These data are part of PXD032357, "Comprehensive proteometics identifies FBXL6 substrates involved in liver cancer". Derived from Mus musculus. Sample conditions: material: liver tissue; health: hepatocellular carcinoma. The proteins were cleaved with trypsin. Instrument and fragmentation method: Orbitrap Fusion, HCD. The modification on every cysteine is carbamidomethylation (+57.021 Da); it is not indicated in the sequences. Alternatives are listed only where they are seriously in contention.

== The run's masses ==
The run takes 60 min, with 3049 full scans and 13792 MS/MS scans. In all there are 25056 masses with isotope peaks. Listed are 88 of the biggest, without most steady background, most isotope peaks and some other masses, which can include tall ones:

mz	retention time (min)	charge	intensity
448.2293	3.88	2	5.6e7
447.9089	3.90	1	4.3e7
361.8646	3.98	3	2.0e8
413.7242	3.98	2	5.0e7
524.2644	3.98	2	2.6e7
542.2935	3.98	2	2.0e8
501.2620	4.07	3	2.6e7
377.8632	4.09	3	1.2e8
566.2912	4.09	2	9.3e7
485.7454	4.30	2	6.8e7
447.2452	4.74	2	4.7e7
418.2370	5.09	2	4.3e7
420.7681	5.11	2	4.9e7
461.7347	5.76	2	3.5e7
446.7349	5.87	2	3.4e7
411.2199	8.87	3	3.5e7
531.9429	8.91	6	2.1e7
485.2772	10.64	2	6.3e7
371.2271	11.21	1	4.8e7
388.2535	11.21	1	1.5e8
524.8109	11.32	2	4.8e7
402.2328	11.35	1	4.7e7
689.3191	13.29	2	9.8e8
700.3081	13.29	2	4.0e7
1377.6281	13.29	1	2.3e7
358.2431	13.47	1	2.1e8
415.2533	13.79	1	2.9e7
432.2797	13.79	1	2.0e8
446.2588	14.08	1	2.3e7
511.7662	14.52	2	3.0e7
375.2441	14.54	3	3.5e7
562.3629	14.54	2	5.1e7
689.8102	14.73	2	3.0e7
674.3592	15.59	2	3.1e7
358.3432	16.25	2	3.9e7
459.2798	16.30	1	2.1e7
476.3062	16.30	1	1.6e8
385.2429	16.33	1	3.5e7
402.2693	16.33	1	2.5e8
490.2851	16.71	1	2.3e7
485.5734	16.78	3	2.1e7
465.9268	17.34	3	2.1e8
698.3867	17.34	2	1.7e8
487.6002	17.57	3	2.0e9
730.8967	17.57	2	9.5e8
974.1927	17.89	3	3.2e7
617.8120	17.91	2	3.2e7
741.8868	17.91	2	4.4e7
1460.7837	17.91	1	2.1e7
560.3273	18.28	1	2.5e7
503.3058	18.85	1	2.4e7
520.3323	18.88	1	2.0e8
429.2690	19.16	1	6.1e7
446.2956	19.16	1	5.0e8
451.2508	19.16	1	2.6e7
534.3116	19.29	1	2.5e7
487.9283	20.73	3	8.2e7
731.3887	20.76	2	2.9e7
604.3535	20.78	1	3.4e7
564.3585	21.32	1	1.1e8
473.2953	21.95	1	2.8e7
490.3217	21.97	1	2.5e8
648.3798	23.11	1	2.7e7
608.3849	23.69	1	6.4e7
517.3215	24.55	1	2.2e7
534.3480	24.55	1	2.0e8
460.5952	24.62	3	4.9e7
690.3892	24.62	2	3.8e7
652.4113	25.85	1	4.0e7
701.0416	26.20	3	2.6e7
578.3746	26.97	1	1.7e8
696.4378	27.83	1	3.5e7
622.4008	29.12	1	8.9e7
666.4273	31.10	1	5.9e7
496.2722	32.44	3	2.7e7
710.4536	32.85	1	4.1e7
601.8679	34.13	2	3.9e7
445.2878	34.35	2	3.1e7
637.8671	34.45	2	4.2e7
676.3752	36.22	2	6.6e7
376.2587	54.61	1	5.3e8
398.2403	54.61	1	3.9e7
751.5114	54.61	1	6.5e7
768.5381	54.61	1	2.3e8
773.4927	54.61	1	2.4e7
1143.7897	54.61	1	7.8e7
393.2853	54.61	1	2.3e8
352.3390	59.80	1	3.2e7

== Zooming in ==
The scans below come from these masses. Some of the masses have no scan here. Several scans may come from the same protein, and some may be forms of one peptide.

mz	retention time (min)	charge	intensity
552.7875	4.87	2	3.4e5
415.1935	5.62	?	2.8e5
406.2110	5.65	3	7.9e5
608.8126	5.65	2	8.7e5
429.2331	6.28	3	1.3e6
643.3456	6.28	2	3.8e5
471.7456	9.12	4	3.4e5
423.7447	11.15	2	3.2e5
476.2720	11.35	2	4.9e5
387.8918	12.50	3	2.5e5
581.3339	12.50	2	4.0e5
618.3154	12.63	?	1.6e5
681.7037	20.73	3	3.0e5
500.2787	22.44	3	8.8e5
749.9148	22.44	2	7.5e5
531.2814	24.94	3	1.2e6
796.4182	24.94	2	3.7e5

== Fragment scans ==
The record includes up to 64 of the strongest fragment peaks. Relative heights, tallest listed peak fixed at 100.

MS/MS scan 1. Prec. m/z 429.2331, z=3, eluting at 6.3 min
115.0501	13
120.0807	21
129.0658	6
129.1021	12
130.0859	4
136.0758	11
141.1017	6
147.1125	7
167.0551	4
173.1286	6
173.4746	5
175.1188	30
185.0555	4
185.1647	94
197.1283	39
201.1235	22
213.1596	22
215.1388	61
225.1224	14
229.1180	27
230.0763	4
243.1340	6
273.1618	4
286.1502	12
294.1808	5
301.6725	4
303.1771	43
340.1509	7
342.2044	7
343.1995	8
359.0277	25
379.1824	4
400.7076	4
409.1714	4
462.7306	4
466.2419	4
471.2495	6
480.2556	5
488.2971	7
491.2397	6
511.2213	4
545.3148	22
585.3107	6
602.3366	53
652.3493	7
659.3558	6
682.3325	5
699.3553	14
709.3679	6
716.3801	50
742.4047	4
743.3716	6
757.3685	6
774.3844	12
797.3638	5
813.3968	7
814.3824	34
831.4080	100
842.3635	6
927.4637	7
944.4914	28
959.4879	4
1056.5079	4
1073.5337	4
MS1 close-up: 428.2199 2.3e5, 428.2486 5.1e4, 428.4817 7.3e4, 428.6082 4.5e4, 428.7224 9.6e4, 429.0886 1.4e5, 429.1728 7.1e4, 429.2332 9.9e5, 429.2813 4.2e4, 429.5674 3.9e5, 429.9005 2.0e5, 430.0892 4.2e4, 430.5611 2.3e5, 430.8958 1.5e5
Assignment: LVEIDNGK(gg)QR
Estimated probability: 99%
Marked peaks: 175.1188: y1; 303.1771: y2; 545.3148: y3; 273.1618: y3++; 602.3366: y4; 301.6725: y4++; 716.3801: y5; 831.4080: y6; 944.4914: y7; 1073.5337: y8; 213.1596: b2; 342.2044: b3; 286.1502: y2-NH3; 585.3107: y4-NH3; 699.3553: y5-NH3; 813.3968: y6-H2O; 814.3824: y6-NH3; 927.4637: y7-NH3; 1056.5079: y8-NH3; 185.1647: a2; 201.1235: internal VE-CO; 215.1388: internal EI-CO; 225.1224: internal EI-H2O; 229.1180: internal VE; 230.0763: internal DN; 243.1340: internal EI

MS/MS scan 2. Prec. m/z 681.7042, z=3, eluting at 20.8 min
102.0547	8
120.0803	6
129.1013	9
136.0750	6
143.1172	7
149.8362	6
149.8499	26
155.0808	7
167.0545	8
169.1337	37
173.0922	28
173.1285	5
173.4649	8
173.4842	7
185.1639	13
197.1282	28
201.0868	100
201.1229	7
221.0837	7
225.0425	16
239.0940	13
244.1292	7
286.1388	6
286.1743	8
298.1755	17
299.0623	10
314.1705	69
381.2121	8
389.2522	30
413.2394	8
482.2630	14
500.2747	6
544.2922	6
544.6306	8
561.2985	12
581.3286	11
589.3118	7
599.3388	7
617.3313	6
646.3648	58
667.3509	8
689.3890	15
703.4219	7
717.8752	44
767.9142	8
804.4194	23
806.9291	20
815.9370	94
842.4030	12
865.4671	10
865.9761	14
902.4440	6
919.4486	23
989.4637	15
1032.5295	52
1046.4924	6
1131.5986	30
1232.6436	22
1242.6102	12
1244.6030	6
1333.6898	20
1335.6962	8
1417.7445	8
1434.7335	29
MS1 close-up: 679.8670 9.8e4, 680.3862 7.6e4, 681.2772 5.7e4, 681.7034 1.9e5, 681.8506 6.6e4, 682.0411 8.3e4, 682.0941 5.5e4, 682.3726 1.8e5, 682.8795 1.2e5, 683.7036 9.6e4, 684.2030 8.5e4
Assignment: AEIVPVTTTVLDDKGDK(gg)K
Estimated probability: 98%
Marked peaks: 389.2522: y2; 561.2985: y4; 689.3890: y5; 804.4194: y6; 919.4486: y7; 1032.5295: y8; 1131.5986: y9; 1232.6436: y10; 1333.6898: y11; 667.3509: y11++; 1434.7335: y12; 717.8752: y12++; 815.9370: y14++; 865.4671: y15++; 201.0868: b2; 314.1705: b3; 413.2394: b4; 129.1013: y1-H2O; 244.1292: y3-NH3++; 806.9291: y14-H2O++; 173.0922: a2; 286.1743: a3; 169.1337: internal VP-CO; 173.1285: internal VT-CO; 197.1282: internal VP; 201.1229: internal VT; 298.1755: internal PVT; 500.2747: internal PVTTT; 599.3388: internal PVTTTV; 102.0547: immonium E; 865.9761: y15++ 13C

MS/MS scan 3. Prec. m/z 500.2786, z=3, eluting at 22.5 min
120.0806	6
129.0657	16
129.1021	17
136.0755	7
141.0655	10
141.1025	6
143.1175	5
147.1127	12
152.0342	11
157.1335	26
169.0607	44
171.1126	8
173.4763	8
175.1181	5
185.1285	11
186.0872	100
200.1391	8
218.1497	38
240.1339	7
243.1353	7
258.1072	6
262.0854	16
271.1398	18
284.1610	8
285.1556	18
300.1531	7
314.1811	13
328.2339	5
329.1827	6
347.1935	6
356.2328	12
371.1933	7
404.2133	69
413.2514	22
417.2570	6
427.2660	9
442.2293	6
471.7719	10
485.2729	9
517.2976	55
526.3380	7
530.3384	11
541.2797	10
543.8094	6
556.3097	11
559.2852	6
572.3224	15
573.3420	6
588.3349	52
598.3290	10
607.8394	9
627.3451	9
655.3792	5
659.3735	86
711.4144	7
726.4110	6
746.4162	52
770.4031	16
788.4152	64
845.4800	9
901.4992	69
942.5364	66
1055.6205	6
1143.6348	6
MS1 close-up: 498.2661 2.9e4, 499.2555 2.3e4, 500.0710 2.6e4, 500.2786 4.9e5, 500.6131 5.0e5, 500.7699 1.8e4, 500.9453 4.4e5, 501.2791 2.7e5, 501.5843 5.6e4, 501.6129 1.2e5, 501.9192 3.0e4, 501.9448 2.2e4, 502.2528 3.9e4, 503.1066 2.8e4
Assignment: GQVAK(gg)LEAALGEAK
Estimated probability: 99%
Marked peaks: 147.1127: y1; 218.1497: y2; 347.1935: y3; 404.2133: y4; 517.2976: y5; 588.3349: y6; 659.3735: y7; 788.4152: y8; 901.4992: y9; 1143.6348: y10; 572.3224: y10++; 607.8394: y11++; 186.0872: b2; 285.1556: b3; 598.3290: b5; 711.4144: b6; 129.1021: y1-H2O; 200.1391: y2-H2O; 329.1827: y3-H2O; 770.4031: y8-H2O; 169.0607: b2-NH3; 143.1175: internal VA-CO; 157.1335: internal AL-CO; 171.1126: internal VA; 185.1285: internal AL; 243.1353: internal LE; 258.1072: internal GEA; 300.1531: internal LGE; 314.1811: internal AK(gg); 371.1933: internal ALGE; 413.2514: internal VAK(gg); 427.2660: internal AK(gg)L; 485.2729: internal K(gg)LE; 526.3380: internal VAK(gg)L; 556.3097: internal AK(gg)LE

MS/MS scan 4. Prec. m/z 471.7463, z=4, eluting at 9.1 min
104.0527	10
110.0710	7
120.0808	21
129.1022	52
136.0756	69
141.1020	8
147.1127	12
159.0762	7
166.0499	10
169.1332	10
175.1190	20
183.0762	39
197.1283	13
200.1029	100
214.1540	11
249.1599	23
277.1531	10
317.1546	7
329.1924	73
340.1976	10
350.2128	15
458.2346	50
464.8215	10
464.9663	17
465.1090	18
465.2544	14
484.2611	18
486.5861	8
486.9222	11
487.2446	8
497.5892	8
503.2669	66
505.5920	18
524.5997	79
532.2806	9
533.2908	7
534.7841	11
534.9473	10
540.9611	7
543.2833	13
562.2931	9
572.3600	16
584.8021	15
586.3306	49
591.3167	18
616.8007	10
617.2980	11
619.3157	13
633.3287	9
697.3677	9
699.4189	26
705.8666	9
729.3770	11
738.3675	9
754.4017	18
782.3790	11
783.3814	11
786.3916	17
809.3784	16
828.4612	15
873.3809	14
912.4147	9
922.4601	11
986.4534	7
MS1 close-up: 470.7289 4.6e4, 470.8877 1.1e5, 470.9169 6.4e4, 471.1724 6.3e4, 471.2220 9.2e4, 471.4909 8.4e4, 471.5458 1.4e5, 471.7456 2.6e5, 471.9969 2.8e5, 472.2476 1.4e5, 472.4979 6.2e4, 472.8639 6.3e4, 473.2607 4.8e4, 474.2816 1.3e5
Assignment: AQIPK(gg)M(ox)EQELKEPGR
Estimated probability: 99%
Marked peaks: 175.1190: y1; 329.1924: y3; 458.2346: y4; 586.3306: y5; 699.4189: y6; 350.2128: y6++; 828.4612: y7; 543.2833: y9++; 616.8007: y10++; 786.3916: y12++; 524.5997: y12+++; 562.2931: y13+++; 200.1029: b2; 584.8021: y10-CH4SO++; 754.4017: y12-CH4SO++; 183.0762: b2-NH3; 782.3790: b6-NH3; 340.1976: internal PK(gg); 873.3809: internal PK(gg)M(ox)EQE; 104.0527: immonium M; 617.2980: y10++ 13C

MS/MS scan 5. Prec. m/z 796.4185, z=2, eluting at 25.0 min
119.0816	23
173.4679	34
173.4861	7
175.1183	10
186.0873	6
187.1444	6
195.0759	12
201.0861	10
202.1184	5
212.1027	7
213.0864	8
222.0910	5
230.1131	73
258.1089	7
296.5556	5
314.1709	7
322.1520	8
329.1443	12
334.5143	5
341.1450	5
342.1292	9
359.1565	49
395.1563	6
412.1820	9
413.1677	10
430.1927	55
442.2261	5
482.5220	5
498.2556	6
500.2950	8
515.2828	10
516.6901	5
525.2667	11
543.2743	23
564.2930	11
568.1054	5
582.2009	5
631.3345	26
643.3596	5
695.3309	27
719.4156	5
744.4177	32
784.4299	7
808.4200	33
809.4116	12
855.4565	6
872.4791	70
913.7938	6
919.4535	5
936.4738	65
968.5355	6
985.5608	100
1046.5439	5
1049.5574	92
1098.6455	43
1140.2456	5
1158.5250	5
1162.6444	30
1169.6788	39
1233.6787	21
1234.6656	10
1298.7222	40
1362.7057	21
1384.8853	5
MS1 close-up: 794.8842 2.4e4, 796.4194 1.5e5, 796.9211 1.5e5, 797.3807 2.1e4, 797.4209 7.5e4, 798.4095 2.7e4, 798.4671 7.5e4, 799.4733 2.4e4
Assignment: TQEAIIQIMK(gg)M(ox)R
Estimated probability: 98%
Marked peaks: 175.1183: y1; 322.1520: y2; 564.2930: y3; 695.3309: y4; 808.4200: y5; 936.4738: y6; 1049.5574: y7; 1162.6444: y8; 1233.6787: y9; 1362.7057: y10; 230.1131: b2; 359.1565: b3; 430.1927: b4; 543.2743: b5; 784.4299: b7; 500.2950: y3-CH4SO; 631.3345: y4-CH4SO; 744.4177: y5-CH4SO; 872.4791: y6-CH4SO; 919.4535: y6-NH3; 985.5608: y7-CH4SO; 1098.6455: y8-CH4SO; 1169.6788: y9-CH4SO; 1298.7222: y10-CH4SO; 212.1027: b2-H2O; 213.0864: b2-NH3; 341.1450: b3-H2O; 342.1292: b3-NH3; 412.1820: b4-H2O; 413.1677: b4-NH3; 525.2667: b5-H2O; 202.1184: a2; 515.2828: a5; 201.0861: internal EA; 258.1089: internal QE; 314.1709: internal EAI; 329.1443: internal QEA; 442.2261: internal QEAI

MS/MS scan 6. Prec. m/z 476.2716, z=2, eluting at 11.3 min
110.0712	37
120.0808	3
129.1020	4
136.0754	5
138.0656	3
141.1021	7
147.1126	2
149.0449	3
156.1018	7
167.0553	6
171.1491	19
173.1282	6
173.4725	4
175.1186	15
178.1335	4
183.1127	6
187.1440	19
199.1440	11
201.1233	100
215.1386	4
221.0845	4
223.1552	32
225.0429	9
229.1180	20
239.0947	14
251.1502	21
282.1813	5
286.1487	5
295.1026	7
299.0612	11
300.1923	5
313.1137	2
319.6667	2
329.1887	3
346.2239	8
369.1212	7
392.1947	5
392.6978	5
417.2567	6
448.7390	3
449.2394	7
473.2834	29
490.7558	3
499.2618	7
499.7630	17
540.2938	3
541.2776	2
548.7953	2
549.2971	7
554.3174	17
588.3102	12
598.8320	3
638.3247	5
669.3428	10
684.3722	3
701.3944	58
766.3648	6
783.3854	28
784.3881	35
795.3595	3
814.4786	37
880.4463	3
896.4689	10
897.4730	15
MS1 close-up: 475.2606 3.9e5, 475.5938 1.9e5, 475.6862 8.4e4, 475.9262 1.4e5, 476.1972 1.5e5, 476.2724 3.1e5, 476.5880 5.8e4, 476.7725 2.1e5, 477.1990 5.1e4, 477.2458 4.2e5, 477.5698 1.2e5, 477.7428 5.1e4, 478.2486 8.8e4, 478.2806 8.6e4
Assignment: HLLDGIQR
Estimated probability: 99%
Marked peaks: 175.1186: y1; 473.2834: y4; 588.3102: y5; 701.3944: y6; 814.4786: y7; 251.1502: b2; 286.1487: y2-NH3; 684.3722: y6-NH3; 346.2239: b3-H2O; 223.1552: a2; 110.0712: immonium H

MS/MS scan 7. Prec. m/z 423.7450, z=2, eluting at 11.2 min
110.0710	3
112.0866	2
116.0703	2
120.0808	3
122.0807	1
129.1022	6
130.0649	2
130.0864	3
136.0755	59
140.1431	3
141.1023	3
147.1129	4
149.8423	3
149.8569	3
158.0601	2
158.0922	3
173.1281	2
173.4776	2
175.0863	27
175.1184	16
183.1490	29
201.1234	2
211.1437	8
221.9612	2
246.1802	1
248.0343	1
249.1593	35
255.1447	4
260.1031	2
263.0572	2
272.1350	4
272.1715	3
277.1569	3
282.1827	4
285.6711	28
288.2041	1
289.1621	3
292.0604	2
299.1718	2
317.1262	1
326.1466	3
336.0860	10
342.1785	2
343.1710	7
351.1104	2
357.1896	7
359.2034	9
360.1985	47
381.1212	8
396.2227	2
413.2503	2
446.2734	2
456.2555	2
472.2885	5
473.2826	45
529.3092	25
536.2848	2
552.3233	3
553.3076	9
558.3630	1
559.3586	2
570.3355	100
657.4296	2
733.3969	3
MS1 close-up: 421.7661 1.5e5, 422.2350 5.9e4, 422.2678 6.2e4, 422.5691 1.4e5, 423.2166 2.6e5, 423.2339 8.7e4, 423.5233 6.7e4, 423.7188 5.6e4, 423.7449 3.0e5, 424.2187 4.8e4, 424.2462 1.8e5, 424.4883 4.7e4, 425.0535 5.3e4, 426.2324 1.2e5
Assignment: LYPIANR
Estimated probability: 99%
Marked peaks: 175.1184: y1; 289.1621: y2; 360.1985: y3; 473.2826: y4; 570.3355: y5; 285.6711: y5++; 733.3969: y6; 277.1569: b2; 158.0922: y1-NH3; 272.1350: y2-NH3; 343.1710: y3-NH3; 456.2555: y4-NH3; 553.3076: y5-NH3; 249.1593: a2; 183.1490: internal PI-CO; 211.1437: internal PI; 282.1827: internal PIA; 299.1718: internal IAN; 396.2227: internal PIAN; 112.0866: immonium R-NH3; 136.0755: immonium Y

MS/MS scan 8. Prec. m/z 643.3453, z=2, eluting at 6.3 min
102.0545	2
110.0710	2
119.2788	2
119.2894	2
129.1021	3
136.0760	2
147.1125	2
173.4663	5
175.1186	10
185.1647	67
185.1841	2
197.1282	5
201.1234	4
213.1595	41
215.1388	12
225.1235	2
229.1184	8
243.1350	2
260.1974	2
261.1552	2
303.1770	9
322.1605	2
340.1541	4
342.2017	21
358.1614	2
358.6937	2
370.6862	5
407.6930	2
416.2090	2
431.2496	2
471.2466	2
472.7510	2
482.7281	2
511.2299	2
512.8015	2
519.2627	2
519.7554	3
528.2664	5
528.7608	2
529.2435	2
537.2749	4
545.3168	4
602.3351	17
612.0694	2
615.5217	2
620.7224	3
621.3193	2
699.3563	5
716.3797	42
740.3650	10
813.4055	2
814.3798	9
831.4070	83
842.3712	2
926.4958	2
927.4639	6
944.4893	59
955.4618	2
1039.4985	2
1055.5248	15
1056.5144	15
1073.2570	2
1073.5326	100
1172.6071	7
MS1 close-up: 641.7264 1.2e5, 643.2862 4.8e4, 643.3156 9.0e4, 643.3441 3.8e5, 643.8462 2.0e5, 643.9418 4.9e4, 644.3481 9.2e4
The same neutral mass as scan 1, at another charge and at about the same time. Recurring here: scan 1's y1, y2, y3, y4, y5, y6, y7 and y8.
Assignment: LVEIDNGK(gg)QR
Estimated probability: 99%
Marked peaks: 175.1186: y1; 303.1770: y2; 545.3168: y3; 602.3351: y4; 716.3797: y5; 358.6937: y5++; 831.4070: y6; 416.2090: y6++; 944.4893: y7; 472.7510: y7++; 1073.5326: y8; 537.2749: y8++; 1172.6071: y9; 213.1595: b2; 342.2017: b3; 699.3563: y5-NH3; 813.4055: y6-H2O; 814.3798: y6-NH3; 407.6930: y6-NH3++; 927.4639: y7-NH3; 1055.5248: y8-H2O; 1056.5144: y8-NH3; 528.2664: y8-H2O++; 528.7608: y8-NH3++; 185.1647: a2; 201.1234: internal VE-CO; 215.1388: internal EI-CO; 225.1235: internal EI-H2O; 229.1184: internal VE; 243.1350: internal EI; 358.1614: internal EID; 102.0545: immonium E

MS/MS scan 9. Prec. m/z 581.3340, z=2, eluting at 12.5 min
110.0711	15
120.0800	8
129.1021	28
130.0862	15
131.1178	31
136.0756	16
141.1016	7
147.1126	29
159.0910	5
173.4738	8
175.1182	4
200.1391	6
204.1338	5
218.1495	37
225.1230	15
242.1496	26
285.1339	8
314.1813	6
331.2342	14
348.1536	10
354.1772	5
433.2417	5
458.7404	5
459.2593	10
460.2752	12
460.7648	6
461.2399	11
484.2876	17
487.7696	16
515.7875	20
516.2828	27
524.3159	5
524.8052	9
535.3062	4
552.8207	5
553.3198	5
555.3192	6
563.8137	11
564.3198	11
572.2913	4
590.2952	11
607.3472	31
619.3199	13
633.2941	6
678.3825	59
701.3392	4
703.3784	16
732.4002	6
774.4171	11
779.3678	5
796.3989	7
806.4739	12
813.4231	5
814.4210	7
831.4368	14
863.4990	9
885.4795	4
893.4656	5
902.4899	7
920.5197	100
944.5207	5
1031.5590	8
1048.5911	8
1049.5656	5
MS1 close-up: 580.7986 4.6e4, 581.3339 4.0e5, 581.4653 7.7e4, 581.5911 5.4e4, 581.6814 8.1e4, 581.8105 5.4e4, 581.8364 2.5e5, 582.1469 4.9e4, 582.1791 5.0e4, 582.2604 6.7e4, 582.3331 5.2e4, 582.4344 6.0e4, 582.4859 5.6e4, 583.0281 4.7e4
Assignment: LQK(gg)AFEIAK
Estimated probability: 99%
Marked peaks: 147.1126: y1; 218.1495: y2; 331.2342: y3; 460.2752: y4; 607.3472: y5; 678.3825: y6; 920.5197: y7; 460.7648: y7++; 242.1496: b2; 484.2876: b3; 555.3192: b4; 831.4368: b6; 944.5207: b7; 129.1021: y1-H2O; 130.0862: y1-NH3; 200.1391: y2-H2O; 1031.5590: y8-NH3; 515.7875: y8-H2O++; 516.2828: y8-NH3++; 225.1230: b2-NH3; 813.4231: b6-H2O; 314.1813: internal K(gg)A; 348.1536: internal AFE; 461.2399: internal AFEI; 590.2952: internal K(gg)AFE; 120.0800: immonium F

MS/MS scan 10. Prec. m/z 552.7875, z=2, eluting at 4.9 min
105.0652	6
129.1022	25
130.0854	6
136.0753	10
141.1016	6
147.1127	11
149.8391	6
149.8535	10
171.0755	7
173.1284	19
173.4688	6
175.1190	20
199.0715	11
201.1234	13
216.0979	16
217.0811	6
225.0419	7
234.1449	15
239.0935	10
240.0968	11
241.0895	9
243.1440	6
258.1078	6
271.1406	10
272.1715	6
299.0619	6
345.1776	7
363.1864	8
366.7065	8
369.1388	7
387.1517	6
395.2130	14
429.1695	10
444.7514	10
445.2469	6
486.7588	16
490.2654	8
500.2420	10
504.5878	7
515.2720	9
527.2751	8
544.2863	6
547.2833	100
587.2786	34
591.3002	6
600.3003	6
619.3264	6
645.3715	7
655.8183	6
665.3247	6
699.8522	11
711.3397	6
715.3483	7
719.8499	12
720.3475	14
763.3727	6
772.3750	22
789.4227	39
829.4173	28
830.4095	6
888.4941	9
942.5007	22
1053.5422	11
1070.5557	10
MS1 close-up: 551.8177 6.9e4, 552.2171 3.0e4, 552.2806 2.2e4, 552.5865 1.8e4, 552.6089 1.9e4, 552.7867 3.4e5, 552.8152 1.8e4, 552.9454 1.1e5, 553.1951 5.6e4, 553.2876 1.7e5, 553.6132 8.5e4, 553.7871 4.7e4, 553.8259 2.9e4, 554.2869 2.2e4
Assignment: ESVK(gg)GSLDR
Estimated probability: 99%
Marked peaks: 175.1190: y1; 490.2654: y4; 547.2833: y5; 789.4227: y6; 395.2130: y6++; 888.4941: y7; 444.7514: y7++; 217.0811: b2; 199.0715: b2-H2O

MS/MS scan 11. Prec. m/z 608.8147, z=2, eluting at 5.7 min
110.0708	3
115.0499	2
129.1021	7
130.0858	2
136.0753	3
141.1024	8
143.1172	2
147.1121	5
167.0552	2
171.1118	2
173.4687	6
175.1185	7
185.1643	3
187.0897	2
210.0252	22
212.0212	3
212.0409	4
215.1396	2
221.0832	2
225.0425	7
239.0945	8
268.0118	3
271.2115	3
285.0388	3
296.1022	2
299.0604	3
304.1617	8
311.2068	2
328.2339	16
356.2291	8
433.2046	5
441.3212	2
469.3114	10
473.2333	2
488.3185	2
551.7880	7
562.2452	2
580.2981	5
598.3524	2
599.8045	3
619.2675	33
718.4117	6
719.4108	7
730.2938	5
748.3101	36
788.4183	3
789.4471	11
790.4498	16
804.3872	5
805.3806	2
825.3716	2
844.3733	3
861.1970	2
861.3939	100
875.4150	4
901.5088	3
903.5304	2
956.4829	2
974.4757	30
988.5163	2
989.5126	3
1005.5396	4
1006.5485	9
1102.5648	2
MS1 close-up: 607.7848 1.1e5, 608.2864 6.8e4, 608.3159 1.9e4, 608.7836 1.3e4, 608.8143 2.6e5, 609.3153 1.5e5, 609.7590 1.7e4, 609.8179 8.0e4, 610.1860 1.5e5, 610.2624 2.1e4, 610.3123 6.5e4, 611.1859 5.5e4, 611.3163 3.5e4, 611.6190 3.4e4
Assignment: K(gg)LLEGEEER
Estimated probability: 99%
Marked peaks: 175.1185: y1; 304.1617: y2; 433.2046: y3; 562.2452: y4; 619.2675: y5; 748.3101: y6; 861.3939: y7; 974.4757: y8; 356.2291: b2; 469.3114: b3; 598.3524: b4; 730.2938: y6-H2O; 844.3733: y7-NH3; 328.2339: a2; 441.3212: a3; 599.8045: precursor-H2O++

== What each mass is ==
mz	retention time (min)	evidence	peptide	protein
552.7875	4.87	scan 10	ESVK(gg)GSLDR	Dcun1d1
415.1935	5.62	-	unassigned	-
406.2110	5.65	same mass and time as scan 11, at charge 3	K(gg)LLEGEEER	Lmna (or a close relative)
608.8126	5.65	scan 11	K(gg)LLEGEEER	Lmna (or a close relative)
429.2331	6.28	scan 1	LVEIDNGK(gg)QR	Lmna
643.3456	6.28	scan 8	LVEIDNGK(gg)QR	Lmna
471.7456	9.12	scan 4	AQIPK(gg)M(ox)EQELKEPGR	Dcun1d1
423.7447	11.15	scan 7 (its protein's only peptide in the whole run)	LYPIANR	Cyp3a11 (rests on one peptide)
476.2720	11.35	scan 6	HLLDGIQR	Csad
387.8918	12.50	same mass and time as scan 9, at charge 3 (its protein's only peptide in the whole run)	LQK(gg)AFEIAK	Mfap3l (or a close relative) (rests on one peptide)
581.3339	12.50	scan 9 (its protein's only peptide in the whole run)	LQK(gg)AFEIAK	Mfap3l (or a close relative) (rests on one peptide)
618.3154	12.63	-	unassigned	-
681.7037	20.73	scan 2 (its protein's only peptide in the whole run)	AEIVPVTTTVLDDKGDK(gg)K	Acaa1a (rests on one peptide)
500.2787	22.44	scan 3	GQVAK(gg)LEAALGEAK	Lmna
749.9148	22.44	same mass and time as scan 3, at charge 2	GQVAK(gg)LEAALGEAK	Lmna
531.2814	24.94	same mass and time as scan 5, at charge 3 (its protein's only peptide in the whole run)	TQEAIIQIMK(gg)M(ox)R	Cul5 (rests on one peptide)
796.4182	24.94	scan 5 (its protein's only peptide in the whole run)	TQEAIIQIMK(gg)M(ox)R	Cul5 (rests on one peptide)

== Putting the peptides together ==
- Scans 1, 3, 8 and 11: 3 peptides of Prelamin-A/C (Lmna, P48678). These scans cover residues 167-180, 226-235 and 378-386 of its 665 residues. 1 of the peptides could also come from a close relative.
- Scans 4 and 10: 2 peptides of DCN1-like protein 1 (Dcun1d1, Q9QZ73). These scans cover residues 54-62 and 139-153 of its 259 residues.